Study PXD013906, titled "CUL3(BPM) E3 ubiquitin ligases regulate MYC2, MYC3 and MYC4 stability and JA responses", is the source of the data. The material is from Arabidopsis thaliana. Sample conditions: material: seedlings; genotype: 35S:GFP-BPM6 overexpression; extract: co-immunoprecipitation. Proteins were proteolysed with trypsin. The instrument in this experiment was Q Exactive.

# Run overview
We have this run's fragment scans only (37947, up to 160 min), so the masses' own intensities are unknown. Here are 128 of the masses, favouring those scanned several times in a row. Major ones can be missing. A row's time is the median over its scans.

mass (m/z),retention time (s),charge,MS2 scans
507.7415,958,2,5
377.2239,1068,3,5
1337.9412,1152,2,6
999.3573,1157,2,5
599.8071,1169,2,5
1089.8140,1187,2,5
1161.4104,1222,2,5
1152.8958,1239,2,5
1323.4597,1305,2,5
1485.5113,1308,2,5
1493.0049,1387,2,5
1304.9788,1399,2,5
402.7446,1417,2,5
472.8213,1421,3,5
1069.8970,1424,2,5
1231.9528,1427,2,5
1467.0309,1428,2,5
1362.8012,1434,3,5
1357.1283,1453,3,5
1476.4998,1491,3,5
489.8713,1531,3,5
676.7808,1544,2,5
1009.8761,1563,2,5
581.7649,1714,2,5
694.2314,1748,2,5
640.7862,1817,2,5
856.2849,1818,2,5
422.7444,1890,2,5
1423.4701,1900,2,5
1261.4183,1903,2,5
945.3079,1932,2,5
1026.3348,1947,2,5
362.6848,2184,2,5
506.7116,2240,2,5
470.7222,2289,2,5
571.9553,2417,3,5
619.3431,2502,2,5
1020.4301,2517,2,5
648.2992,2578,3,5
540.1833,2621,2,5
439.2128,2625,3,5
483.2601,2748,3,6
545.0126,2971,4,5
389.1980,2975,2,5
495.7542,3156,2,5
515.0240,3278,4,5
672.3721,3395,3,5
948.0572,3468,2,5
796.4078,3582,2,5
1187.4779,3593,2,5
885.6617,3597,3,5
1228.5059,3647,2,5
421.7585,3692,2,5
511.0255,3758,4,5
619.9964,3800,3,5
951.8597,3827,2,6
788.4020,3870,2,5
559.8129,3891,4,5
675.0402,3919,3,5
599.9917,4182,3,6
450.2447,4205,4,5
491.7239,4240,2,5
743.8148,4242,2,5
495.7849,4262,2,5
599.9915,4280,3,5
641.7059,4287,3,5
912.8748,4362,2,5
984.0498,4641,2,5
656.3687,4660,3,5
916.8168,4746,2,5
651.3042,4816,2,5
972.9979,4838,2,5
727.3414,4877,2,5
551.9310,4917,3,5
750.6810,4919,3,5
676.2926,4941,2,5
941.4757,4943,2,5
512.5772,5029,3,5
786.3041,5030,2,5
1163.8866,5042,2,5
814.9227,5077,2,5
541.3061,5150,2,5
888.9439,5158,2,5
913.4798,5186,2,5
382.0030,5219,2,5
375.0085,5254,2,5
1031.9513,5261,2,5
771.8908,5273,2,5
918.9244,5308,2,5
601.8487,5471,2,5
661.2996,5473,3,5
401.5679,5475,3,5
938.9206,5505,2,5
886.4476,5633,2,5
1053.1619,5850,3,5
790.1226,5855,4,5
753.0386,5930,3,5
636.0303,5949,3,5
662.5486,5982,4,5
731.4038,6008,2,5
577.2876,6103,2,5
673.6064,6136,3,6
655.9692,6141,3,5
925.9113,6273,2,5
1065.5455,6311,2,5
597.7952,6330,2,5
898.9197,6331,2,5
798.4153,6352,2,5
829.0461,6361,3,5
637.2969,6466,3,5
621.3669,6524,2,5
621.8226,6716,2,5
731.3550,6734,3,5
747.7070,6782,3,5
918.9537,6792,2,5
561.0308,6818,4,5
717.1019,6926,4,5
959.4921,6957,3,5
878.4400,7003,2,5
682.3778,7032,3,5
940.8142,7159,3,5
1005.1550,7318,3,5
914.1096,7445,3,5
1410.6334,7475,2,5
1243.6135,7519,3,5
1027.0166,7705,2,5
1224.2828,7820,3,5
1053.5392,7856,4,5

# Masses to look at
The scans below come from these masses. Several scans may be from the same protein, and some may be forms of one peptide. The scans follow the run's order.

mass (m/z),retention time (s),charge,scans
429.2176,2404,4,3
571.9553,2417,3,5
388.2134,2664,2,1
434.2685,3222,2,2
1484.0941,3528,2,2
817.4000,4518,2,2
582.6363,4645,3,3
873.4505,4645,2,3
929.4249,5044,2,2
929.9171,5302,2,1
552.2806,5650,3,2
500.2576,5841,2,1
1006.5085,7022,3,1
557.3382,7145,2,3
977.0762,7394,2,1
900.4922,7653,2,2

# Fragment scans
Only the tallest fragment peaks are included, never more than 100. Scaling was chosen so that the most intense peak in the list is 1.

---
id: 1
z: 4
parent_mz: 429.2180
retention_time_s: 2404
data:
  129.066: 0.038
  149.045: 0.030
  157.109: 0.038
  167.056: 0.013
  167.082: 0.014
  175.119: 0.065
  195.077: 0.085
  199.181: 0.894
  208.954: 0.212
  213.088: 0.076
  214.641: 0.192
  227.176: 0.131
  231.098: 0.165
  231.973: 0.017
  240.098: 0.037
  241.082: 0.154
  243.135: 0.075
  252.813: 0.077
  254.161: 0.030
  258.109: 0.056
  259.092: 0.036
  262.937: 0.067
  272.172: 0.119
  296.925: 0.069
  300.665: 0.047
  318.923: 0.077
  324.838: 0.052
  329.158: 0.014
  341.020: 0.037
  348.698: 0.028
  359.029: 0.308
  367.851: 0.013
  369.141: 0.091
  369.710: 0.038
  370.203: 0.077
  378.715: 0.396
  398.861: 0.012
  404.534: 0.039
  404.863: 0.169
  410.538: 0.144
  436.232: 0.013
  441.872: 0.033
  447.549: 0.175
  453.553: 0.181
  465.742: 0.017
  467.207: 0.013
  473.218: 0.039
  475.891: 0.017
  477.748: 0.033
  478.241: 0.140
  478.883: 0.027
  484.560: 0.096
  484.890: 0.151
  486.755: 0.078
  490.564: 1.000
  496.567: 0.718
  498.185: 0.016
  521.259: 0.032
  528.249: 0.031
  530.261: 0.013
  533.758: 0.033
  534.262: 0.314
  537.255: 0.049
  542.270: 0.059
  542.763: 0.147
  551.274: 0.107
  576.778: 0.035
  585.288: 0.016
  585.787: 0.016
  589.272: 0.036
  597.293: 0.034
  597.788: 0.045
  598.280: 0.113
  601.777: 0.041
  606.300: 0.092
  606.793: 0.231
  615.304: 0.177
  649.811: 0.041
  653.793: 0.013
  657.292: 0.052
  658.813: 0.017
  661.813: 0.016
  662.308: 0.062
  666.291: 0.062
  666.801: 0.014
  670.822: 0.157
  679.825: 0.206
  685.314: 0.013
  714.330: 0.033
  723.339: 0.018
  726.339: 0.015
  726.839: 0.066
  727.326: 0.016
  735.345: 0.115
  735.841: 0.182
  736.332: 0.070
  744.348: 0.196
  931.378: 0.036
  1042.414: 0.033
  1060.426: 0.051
Assigned peaks: 175.119 [y1 +R], 272.172 [y2 +P], 214.641 [y3^2+ +R], 300.665 [y5^2+ +GD], 378.715 [y6^2+ +R], 252.813 [y6^3+], 436.232 [y7^2+ +D], 486.755 [y8^2+ +T], 324.838 [y8^3+], 551.274 [y9^2+ +E], 367.851 [y9^3+], 615.304 [y10^2+ +Q], 410.538 [y10^3+], 679.825 [y11^2+ +E], 453.553 [y11^3+], 744.348 [y12^2+ +E], 496.567 [y12^3+], 534.262 [y13^3+ +I], 227.176 [b2 +LI], 157.109 [y1-H2O], 254.161 [y2-H2O], 369.710 [y6-H2O^2+], 370.203 [y6-NH3^2+], 477.748 [y8-H2O^2+], 478.241 [y8-NH3^2+], 542.270 [y9-H2O^2+], 542.763 [y9-NH3^2+], 606.300 [y10-H2O^2+], 606.793 [y10-NH3^2+], 670.822 [y11-H2O^2+], 735.345 [y12-H2O^2+], 199.181 [a2], 213.088 [ET-H2O internal], 231.098 [ET internal], 240.098 [EQ-H2O internal], 241.082 [EE-H2O internal], 243.135 [IE internal], 258.109 [EQ internal], 259.092 [EE internal], 329.158 [DRG internal], 735.841 [y12-H2O^2+ M+1]
Candidate sequences:
1. LIEEQETDRGDRPR [99%]
From: Photosynthetic NDH subunit of lumenal location 5, chloroplastic (PNSL5, Q9ASS6)

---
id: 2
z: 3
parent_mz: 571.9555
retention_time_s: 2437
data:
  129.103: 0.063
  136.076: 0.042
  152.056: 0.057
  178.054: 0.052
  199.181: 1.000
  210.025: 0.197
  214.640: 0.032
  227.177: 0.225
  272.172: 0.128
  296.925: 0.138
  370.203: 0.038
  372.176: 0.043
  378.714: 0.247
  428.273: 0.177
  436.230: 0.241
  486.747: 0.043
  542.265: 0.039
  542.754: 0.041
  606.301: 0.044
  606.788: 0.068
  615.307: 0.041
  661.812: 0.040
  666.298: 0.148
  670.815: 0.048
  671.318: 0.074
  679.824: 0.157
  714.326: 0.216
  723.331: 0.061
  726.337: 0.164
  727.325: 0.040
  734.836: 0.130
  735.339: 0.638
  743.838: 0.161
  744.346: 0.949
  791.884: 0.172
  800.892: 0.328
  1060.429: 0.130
The same neutral mass as scan 1, in a different charge state. The peaks in common include that scan's y2, y3^2+, y6^2+, y7^2+, y8^2+, y10^2+, y11^2+ and y12^2+.
Assigned peaks: 272.172 [y2 +PR], 428.273 [y3 +R], 214.640 [y3^2+], 378.714 [y6^2+ +RGD], 436.230 [y7^2+ +D], 486.747 [y8^2+ +T], 615.307 [y10^2+ +QE], 679.824 [y11^2+ +E], 744.346 [y12^2+ +E], 800.892 [y13^2+ +I], 227.177 [b2 +LI], 370.203 [y6-NH3^2+], 542.265 [y9-H2O^2+], 542.754 [y9-NH3^2+], 606.301 [y10-H2O^2+], 606.788 [y10-NH3^2+], 670.815 [y11-H2O^2+], 671.318 [y11-NH3^2+], 735.339 [y12-H2O^2+], 791.884 [y13-H2O^2+], 199.181 [a2], 372.176 [IEE internal]
Candidate sequences:
1. LIEEQETDRGDRPR [99%]
From: Photosynthetic NDH subunit of lumenal location 5, chloroplastic (PNSL5, Q9ASS6)

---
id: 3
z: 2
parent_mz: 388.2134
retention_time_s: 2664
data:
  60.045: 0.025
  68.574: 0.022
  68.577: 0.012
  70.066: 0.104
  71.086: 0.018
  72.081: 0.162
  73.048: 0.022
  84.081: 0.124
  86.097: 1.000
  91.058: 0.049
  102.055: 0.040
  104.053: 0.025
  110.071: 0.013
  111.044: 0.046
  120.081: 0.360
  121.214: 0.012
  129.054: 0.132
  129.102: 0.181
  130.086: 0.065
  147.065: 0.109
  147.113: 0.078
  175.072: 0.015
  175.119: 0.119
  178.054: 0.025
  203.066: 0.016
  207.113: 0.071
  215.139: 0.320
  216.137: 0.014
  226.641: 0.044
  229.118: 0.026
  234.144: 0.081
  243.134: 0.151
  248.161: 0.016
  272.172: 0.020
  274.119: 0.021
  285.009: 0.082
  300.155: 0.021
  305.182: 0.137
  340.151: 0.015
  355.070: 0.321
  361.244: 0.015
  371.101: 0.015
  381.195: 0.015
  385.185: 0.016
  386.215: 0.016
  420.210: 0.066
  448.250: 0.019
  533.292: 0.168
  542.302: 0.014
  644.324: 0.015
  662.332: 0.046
Assigned peaks: 147.113 [y1 +K], 234.144 [y2 +S], 305.182 [y3 +A], 420.210 [y4 +D], 533.292 [y5 +L], 662.332 [y6 +E], 243.134 [b2 +LE], 129.102 [y1-H2O], 130.086 [y1-NH3], 216.137 [y2-H2O], 644.324 [y6-H2O], 215.139 [a2], 229.118 [LD internal], 300.155 [LDA internal], 60.045 [immonium S], 84.081 [immonium K-NH3], 86.097 [immonium L/I], 102.055 [immonium E]
Candidate sequences:
1. LELDASK [99%]
From: Lung seven transmembrane receptor family protein (AN1_LOCUS24389, A0A654G766)

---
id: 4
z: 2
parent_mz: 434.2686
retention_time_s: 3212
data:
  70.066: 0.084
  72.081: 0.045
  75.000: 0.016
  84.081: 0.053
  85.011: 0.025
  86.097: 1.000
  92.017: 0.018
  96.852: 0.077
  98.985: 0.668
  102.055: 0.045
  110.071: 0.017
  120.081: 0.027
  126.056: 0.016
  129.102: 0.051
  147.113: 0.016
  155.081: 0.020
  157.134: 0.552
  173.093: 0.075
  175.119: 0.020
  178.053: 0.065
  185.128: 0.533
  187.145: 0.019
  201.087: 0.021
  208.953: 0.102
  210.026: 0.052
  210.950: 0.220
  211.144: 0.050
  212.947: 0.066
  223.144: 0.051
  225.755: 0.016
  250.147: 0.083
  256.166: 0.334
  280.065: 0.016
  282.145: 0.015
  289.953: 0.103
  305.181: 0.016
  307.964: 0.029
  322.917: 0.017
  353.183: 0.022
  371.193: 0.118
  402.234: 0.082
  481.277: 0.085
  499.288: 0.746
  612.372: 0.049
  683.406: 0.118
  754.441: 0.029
Assigned peaks: 147.113 [y1 +K], 305.181 [y3 +SA], 402.234 [y4 +P], 499.288 [y5 +P], 250.147 [y5^2+], 612.372 [y6 +L], 683.406 [y7 +A], 754.441 [y8 +A], 185.128 [b2 +LA], 256.166 [b3 +A], 129.102 [y1-H2O], 481.277 [y5-H2O], 157.134 [a2], 211.144 [LP internal], 282.145 [PPS internal], 353.183 [PPSA internal], 70.066 [immonium P], 84.081 [immonium K-NH3], 86.097 [immonium L/I]
Candidate sequences:
1. LAALPPSAK [99%]
From: NAD(P)H-quinone oxidoreductase subunit N, chloroplastic (ndhN, Q9LVM2)

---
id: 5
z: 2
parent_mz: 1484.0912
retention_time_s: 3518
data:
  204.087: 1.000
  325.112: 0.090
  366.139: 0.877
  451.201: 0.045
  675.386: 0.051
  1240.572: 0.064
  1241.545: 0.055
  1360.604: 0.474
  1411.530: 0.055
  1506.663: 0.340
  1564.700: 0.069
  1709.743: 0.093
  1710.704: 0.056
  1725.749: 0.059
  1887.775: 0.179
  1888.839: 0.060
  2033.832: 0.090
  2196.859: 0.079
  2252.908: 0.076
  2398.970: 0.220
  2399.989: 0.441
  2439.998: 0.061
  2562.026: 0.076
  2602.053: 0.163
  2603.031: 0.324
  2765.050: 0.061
Assigned peaks: none
Candidate sequences: not identified

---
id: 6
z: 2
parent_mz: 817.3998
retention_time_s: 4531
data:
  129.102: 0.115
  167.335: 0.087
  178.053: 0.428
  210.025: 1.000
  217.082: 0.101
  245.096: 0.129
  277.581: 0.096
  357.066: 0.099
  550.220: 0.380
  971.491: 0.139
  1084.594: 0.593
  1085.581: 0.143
Assigned peaks: 550.220 [y5], 971.491 [b9], 1084.594 [b10 +L]
Candidate sequences:
1. KVVIADC(cam)GQLPM(ox)SEA [60%]
From: Photosynthetic NDH subunit of lumenal location 5, chloroplastic (PNSL5, Q9ASS6), if the peptide is right

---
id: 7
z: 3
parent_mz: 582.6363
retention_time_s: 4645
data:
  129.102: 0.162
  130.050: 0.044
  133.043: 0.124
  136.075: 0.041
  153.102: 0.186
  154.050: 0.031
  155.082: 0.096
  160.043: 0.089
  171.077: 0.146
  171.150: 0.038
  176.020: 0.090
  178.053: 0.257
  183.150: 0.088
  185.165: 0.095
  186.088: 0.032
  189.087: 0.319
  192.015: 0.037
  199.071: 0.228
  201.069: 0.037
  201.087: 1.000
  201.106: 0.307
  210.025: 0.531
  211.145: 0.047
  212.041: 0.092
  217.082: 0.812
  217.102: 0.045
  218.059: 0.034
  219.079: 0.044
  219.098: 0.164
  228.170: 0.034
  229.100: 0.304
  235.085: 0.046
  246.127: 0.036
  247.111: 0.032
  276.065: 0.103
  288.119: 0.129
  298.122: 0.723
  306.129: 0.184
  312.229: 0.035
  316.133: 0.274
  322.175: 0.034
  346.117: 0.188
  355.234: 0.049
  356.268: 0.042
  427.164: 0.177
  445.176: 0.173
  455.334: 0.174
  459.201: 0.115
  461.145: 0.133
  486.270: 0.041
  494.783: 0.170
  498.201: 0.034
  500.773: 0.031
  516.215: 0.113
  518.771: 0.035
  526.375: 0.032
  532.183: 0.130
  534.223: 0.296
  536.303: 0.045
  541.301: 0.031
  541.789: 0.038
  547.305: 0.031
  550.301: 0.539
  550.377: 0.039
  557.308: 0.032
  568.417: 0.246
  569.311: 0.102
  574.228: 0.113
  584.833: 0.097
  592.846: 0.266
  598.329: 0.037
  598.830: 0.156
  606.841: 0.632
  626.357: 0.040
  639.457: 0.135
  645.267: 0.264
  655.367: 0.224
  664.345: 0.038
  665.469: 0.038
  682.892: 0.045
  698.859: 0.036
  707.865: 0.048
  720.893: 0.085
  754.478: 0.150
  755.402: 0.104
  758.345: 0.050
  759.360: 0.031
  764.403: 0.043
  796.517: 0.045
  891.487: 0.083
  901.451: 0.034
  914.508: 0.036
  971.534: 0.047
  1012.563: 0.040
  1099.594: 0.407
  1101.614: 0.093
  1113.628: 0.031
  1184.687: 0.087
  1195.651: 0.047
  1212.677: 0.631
Assigned peaks: 219.098 [y2 +EA], 306.129 [y3 +S], 534.223 [y5 +PM], 129.102 [b2^2+ +KK], 356.268 [b3 +V], 455.334 [b4 +V], 228.170 [b4^2+], 568.417 [b5 +I], 639.457 [b6 +A], 754.478 [b7 +D], 914.508 [b8 +C(cam)], 971.534 [b9 +G], 486.270 [b9^2+], 1099.594 [b10 +Q], 550.301 [b10^2+], 1212.677 [b11 +L], 606.841 [b11^2+], 655.367 [b12^2+ +P], 720.893 [b13^2+ +M], 764.403 [b14^2+ +S], 201.087 [y2-H2O], 288.119 [y3-H2O], 516.215 [y5-H2O], 758.345 [y7-NH3], 541.301 [b10-H2O^2+], 541.789 [b10-NH3^2+], 1195.651 [b11-NH3], 598.329 [b11-NH3^2+], 755.402 [b14-H2O^2+], 1184.687 [a11], 183.150 [LP-CO internal], 186.088 [GQ internal], 189.087 [SE-CO internal], 199.071 [SE-H2O internal], 201.069 [MS-H2O internal], 201.106 [PM-CO internal], 211.145 [LP internal], 217.082 [SE internal], 218.059 [C(cam)G internal], 219.079 [MS internal], 229.100 [PM internal], 276.065 [DC(cam) internal], 298.122 [PMS-H2O internal], 312.229 [VVI internal], 316.133 [PMS internal], 346.117 [C(cam)GQ internal], 445.176 [PMSE internal], 459.201 [C(cam)GQL internal], 461.145 [DC(cam)GQ internal], 133.043 [immonium C(cam)]
Candidate sequences:
1. KKVVIADC(cam)GQLPMSEA [99%]
From: Photosynthetic NDH subunit of lumenal location 5, chloroplastic (PNSL5, Q9ASS6)

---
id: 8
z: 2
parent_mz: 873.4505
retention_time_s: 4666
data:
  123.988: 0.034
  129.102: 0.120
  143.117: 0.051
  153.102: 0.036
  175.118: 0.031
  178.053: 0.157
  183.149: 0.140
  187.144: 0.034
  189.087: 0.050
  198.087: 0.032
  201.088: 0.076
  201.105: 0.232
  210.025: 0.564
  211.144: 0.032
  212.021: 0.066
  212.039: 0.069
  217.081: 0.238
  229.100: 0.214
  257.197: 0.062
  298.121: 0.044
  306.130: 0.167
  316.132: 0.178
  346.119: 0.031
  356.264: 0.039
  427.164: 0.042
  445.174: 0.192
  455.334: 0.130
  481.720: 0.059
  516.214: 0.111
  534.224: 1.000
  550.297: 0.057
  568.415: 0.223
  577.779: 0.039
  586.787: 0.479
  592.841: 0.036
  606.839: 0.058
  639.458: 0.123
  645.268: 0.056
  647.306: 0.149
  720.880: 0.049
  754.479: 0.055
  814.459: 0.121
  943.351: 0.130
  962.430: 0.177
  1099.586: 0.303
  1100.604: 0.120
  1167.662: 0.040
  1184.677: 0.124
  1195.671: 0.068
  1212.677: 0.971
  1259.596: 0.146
The same neutral mass as scan 7, in a different charge state and at about the same time. Recurring here: scan 7's b7, b10, b10^2+, b11, b11^2+, b13^2+, y3 and y5.
Assigned peaks: 306.130 [y3 +SEA], 534.224 [y5 +PM], 647.306 [y6 +L], 257.197 [b2 +KK], 356.264 [b3 +V], 455.334 [b4 +V], 568.415 [b5 +I], 639.458 [b6 +A], 754.479 [b7 +D], 1099.586 [b10 +C(cam)GQ], 550.297 [b10^2+], 1212.677 [b11 +L], 606.839 [b11^2+], 720.880 [b13^2+ +PM], 201.088 [y2-H2O], 516.214 [y5-H2O], 1184.677 [a11], 183.149 [LP-CO internal], 189.087 [SE-CO internal], 201.105 [PM-CO internal], 211.144 [LP internal], 217.081 [SE internal], 229.100 [PM internal], 298.121 [PMS-H2O internal], 316.132 [PMS internal], 346.119 [C(cam)GQ internal], 445.174 [PMSE internal]
Candidate sequences:
1. KKVVIADC(cam)GQLPMSEA [99%]
From: Photosynthetic NDH subunit of lumenal location 5, chloroplastic (PNSL5, Q9ASS6)

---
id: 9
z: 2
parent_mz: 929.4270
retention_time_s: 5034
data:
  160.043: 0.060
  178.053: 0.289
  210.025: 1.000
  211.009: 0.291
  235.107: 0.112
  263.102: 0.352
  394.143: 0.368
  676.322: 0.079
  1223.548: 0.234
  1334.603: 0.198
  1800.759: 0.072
Assigned peaks: 1223.548 [y13], 676.322 [y14^2+ +Q], 263.102 [b2 +DF], 394.143 [b3 +M], 1334.603 [y14-NH3], 235.107 [a2]
Candidate sequences:
1. DFMIQGGDFEKGNGTGGK [60%]
From: Photosynthetic NDH subunit of lumenal location 5, chloroplastic (PNSL5, Q9ASS6), if the peptide is right

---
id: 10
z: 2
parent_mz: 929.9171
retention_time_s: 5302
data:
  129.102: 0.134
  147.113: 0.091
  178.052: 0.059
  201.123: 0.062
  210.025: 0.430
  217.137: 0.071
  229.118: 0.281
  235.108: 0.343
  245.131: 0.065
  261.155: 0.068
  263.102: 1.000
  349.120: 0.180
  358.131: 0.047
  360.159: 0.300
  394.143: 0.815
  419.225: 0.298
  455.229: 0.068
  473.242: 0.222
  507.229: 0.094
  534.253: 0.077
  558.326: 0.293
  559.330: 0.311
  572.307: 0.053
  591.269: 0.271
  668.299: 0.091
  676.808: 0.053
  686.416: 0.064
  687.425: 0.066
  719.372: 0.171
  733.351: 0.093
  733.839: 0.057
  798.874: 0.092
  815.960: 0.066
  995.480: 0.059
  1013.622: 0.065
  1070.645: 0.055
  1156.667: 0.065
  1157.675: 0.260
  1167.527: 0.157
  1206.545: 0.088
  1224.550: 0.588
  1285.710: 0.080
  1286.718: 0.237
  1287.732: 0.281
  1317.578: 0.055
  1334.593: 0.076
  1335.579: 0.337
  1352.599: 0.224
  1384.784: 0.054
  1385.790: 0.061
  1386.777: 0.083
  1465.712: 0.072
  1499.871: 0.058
Assigned peaks: 147.113 [y1 +K], 261.155 [y3 +GG], 419.225 [y5 +GT], 534.253 [y6 +N(deam)], 591.269 [y7 +G], 719.372 [y8 +K], 995.480 [y10 +FE], 1167.527 [y12 +GD], 1224.550 [y13 +G], 1352.599 [y14 +Q], 676.808 [y14^2+], 733.351 [y15^2+ +I], 798.874 [y16^2+ +M], 263.102 [b2 +DF], 394.143 [b3 +M], 507.229 [b4 +I], 129.102 [y1-H2O], 1206.545 [y13-H2O], 1334.593 [y14-H2O], 1335.579 [y14-NH3], 668.299 [y14-NH3^2+], 235.108 [a2], 217.137 [MI-CO internal], 245.131 [MI internal]
Candidate sequences:
1. DFMIQGGDFEKGN(deam)GTGGK [99%]
From: Photosynthetic NDH subunit of lumenal location 5, chloroplastic (PNSL5, Q9ASS6)

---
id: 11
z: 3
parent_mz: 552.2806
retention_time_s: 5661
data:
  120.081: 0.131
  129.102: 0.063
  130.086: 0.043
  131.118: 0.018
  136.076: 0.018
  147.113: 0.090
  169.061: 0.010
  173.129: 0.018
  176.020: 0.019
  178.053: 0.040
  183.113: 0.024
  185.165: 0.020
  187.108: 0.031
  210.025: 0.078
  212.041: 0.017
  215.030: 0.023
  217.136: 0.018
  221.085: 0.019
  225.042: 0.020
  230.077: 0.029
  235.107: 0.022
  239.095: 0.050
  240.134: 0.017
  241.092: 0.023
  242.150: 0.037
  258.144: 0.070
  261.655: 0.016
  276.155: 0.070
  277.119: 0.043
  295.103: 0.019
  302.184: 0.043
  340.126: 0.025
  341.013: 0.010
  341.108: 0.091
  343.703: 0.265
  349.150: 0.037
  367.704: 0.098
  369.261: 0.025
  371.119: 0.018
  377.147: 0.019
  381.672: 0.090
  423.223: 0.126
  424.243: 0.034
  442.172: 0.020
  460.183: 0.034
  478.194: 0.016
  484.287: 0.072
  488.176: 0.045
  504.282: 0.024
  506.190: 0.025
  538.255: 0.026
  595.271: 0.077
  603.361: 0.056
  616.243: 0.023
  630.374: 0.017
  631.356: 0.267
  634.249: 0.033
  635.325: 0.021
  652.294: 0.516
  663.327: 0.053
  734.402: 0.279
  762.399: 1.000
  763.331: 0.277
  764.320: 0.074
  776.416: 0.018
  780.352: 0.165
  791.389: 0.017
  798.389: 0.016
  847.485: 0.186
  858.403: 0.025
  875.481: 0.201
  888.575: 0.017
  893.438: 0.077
Assigned peaks: 147.113 [y1 +K], 276.155 [y2 +E], 423.223 [y3 +F], 538.255 [y4 +D], 595.271 [y5 +G], 652.294 [y6 +G], 780.352 [y7 +Q], 893.438 [y8 +I], 369.261 [b3 +VIR], 484.287 [b4 +D], 631.356 [b5 +F], 762.399 [b6 +M], 875.481 [b7 +I], 129.102 [y1-H2O], 130.086 [y1-NH3], 258.144 [y2-H2O], 763.331 [y7-NH3], 381.672 [y7-H2O^2+], 185.165 [a2], 603.361 [a5], 734.402 [a6], 847.485 [a7], 230.077 [GGD internal], 242.150 [IQ internal], 277.119 [FE internal], 377.147 [GGDF internal], 120.081 [immonium F]
Candidate sequences:
1. VIRDFMIQGGDFEK [99%]
From: Photosynthetic NDH subunit of lumenal location 5, chloroplastic (PNSL5, Q9ASS6)

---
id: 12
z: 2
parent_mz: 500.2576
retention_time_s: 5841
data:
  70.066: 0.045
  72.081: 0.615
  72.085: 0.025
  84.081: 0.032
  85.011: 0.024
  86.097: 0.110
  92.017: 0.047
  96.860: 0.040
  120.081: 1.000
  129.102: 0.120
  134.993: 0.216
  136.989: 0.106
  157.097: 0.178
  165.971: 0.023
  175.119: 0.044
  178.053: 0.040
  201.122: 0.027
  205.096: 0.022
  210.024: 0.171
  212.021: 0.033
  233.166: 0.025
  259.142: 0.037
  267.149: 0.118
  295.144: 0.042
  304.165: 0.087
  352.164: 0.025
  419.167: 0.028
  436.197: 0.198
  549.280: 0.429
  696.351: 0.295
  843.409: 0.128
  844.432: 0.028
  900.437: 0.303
Assigned peaks: 175.119 [y1 +R], 436.197 [y3 +C(cam)T], 549.280 [y4 +L], 696.351 [y5 +F], 843.409 [y6 +F], 900.437 [y7 +G], 157.097 [b2 +VG], 304.165 [b3 +F], 259.142 [y2-NH3], 419.167 [y3-NH3], 129.102 [a2], 205.096 [GF internal], 267.149 [FF-CO internal], 295.144 [FF internal], 352.164 [GFF internal], 72.081 [immonium V], 86.097 [immonium L/I], 120.081 [immonium F]
Candidate sequences:
1. VGFFLC(cam)TR [99%]
From: Lung seven transmembrane receptor family protein (AN1_LOCUS24389, A0A654G766)

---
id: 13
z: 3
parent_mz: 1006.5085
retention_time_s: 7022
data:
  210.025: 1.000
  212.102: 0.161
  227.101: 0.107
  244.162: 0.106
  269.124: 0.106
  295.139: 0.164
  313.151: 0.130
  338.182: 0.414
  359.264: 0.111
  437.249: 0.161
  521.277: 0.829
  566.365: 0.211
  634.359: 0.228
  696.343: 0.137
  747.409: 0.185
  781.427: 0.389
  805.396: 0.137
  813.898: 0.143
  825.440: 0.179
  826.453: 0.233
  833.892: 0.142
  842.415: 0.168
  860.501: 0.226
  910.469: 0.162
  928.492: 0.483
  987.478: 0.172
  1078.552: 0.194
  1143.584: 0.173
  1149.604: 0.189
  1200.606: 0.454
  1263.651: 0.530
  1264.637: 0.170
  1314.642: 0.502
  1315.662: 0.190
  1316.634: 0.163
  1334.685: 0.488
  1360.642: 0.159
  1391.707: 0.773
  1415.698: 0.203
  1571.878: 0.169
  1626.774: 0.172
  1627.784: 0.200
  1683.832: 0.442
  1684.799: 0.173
Assigned peaks: 521.277 [y4], 634.359 [y5 +I], 781.427 [y6 +F], 928.492 [y7 +F], 1143.584 [y9 +SQ], 1200.606 [y10 +G], 1314.642 [y11 +N], 1415.698 [y12 +T], 1626.774 [y14 +PN], 813.898 [y14^2+], 1683.832 [y15 +G], 842.415 [y15^2+], 338.182 [b3 +LSH], 437.249 [b4 +V], 747.409 [b8], 860.501 [b9 +L], 1149.604 [b12 +SMA], 1263.651 [b13 +N], 1334.685 [b14 +A], 1391.707 [b15 +G], 805.396 [y14-NH3^2+], 833.892 [y15-NH3^2+], 212.102 [PN internal], 269.124 [GPN internal], 295.139 [PNT-H2O internal], 313.151 [PNT internal], 1627.784 [y14 M+1]
Candidate sequences:
1. LSHVGPGVLSMANAGPNTNGSQFFIC(cam)TIK [99%]
From: Photosynthetic NDH subunit of lumenal location 5, chloroplastic (PNSL5, Q9ASS6)

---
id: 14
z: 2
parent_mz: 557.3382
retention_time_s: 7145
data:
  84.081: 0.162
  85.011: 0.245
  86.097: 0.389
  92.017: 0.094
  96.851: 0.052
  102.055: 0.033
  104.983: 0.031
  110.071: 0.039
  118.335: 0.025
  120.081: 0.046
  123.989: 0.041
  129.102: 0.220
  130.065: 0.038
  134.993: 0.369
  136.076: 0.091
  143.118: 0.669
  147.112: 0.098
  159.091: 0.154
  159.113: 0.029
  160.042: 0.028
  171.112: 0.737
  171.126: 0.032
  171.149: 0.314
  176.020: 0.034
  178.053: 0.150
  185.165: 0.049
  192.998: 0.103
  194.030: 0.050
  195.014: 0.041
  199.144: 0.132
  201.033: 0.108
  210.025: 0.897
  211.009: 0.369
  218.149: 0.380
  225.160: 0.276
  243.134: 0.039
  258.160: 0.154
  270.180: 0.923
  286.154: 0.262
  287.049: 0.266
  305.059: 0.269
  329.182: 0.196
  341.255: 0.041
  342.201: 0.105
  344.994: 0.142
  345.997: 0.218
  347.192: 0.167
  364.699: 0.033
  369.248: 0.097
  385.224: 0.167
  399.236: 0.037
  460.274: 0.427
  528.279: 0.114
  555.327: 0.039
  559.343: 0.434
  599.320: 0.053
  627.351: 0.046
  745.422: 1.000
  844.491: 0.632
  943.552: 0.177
Assigned peaks: 147.112 [y1 +K], 218.149 [y2 +A], 347.192 [y3 +E], 460.274 [y4 +L], 559.343 [y5 +V], 745.422 [y6 +W], 844.491 [y7 +V], 943.552 [y8 +V], 171.112 [b2 +GL], 270.180 [b3 +V], 369.248 [b4 +V], 555.327 [b5 +W], 129.102 [y1-H2O], 329.182 [y3-H2O], 364.699 [y6-NH3^2+], 143.118 [a2], 341.255 [a4], 171.149 [VV-CO internal], 199.144 [VV internal], 243.134 [LE internal], 258.160 [VW-CO internal], 286.154 [VW internal], 342.201 [VLE internal], 385.224 [VVW internal], 399.236 [WVL internal], 528.279 [WVLE internal], 84.081 [immonium K-NH3], 86.097 [immonium L/I], 102.055 [immonium E], 159.091 [immonium W]
Candidate sequences:
1. GLVVWVLEAK [99%]
From: NAD(P)H-quinone oxidoreductase subunit N, chloroplastic (ndhN, Q9LVM2)

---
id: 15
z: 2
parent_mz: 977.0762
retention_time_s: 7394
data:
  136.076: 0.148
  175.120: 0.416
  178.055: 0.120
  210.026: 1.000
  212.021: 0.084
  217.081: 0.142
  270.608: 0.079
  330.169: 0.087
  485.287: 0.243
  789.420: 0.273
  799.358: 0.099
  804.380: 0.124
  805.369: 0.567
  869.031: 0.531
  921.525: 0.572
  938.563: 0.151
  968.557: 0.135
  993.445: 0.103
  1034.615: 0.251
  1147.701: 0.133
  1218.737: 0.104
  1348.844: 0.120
Assigned peaks: 175.120 [y1 +R], 485.287 [y4 +PNV], 938.563 [y8], 1348.844 [y12], 869.031 [y15^2+ +LQF], 217.081 [b2 +SE], 330.169 [b3 +L], 789.420 [b7], 921.525 [y8-NH3], 1034.615 [y9-NH3], 1147.701 [y10-NH3], 1218.737 [y11-NH3], 968.557 [p-NH3^2+]
Candidate sequences:
1. SELQFLALLPSLRPNVR [90%]
From: NAD(P)H-quinone oxidoreductase subunit N, chloroplastic (ndhN, Q9LVM2)

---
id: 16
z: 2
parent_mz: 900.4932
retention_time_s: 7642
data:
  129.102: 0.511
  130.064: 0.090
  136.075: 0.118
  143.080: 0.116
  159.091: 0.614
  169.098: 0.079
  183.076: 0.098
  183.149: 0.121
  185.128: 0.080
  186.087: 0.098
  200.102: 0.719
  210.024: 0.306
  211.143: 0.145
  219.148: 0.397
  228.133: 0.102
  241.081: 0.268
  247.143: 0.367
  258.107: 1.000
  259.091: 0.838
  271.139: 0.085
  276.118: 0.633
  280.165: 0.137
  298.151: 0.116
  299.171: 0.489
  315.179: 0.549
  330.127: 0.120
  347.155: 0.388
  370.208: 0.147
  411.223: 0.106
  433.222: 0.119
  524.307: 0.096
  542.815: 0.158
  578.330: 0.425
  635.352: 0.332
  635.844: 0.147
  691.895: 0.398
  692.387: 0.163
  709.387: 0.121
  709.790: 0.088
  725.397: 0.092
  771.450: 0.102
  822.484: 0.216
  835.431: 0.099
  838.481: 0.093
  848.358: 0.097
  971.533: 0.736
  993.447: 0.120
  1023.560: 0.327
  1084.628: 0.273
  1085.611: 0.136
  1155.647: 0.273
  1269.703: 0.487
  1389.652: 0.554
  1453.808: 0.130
Assigned peaks: 276.118 [y2 +QE], 347.155 [y3 +A], 247.143 [b2 +FV], 433.222 [b3 +W], 771.450 [b6 +KPL], 971.533 [b8 +AE], 1084.628 [b9 +I], 542.815 [b9^2+], 1155.647 [b10 +A], 578.330 [b10^2+], 1269.703 [b11 +N], 635.352 [b11^2+], 691.895 [b12^2+ +L], 1453.808 [b13 +A], 258.107 [y2-H2O], 259.091 [y2-NH3], 330.127 [y3-NH3], 219.148 [a2], 143.080 [AA internal], 183.149 [PL-CO internal], 185.128 [LA internal], 186.087 [AN internal], 200.102 [AQ internal], 211.143 [PL internal], 228.133 [NL internal], 271.139 [AAQ internal], 299.171 [IAN internal], 315.179 [WK internal], 370.208 [ANLA internal], 411.223 [PLAE internal], 524.307 [PLAEI internal], 159.091 [immonium W]
Candidate sequences:
1. FVWKPLAEIANLAAQE [99%]
From: NAD(P)H-quinone oxidoreductase subunit N, chloroplastic (ndhN, Q9LVM2)

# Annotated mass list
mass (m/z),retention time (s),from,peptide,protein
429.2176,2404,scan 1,LIEEQETDRGDRPR,PNSL5
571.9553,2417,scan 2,LIEEQETDRGDRPR,PNSL5
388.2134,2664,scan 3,LELDASK,Lung seven transmembrane receptor family protein (A0A654G766)
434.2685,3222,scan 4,LAALPPSAK,ndhN
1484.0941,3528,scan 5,no label,-
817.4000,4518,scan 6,KVVIADC(cam)GQLPM(ox)SEA (uncertain),"PNSL5, if the peptide is right"
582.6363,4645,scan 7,KKVVIADC(cam)GQLPMSEA,PNSL5
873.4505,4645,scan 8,KKVVIADC(cam)GQLPMSEA,PNSL5
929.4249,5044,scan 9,DFMIQGGDFEKGNGTGGK (uncertain),"PNSL5, if the peptide is right"
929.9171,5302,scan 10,DFMIQGGDFEKGN(deam)GTGGK,PNSL5
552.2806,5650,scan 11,VIRDFMIQGGDFEK,PNSL5
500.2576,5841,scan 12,VGFFLC(cam)TR,Lung seven transmembrane receptor family protein (A0A654G766)
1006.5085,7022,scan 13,LSHVGPGVLSMANAGPNTNGSQFFIC(cam)TIK,PNSL5
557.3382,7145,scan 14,GLVVWVLEAK,ndhN
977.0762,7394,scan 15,SELQFLALLPSLRPNVR,ndhN
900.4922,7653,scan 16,FVWKPLAEIANLAAQE,ndhN

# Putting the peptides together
- Scans 1, 2, 7, 8, 10, 11 and 13: 5 peptides of Photosynthetic NDH subunit of lumenal location 5, chloroplastic (PNSL5, Q9ASS6). These scans cover residues 145-165, 179-207 and 230-259 of its 259 residues. Scans 6 and 9 may belong here too.
- Scans 3 and 12: 2 peptides of Lung seven transmembrane receptor family protein (AN1_LOCUS24389, A0A654G766). These scans cover residues 51-57 and 72-79 of its 439 residues.
- Scans 4, 14, 15 and 16: 4 peptides of NAD(P)H-quinone oxidoreductase subunit N, chloroplastic (ndhN, Q9LVM2). These scans cover residues 144-162, 167-183 and 194-209 of its 209 residues.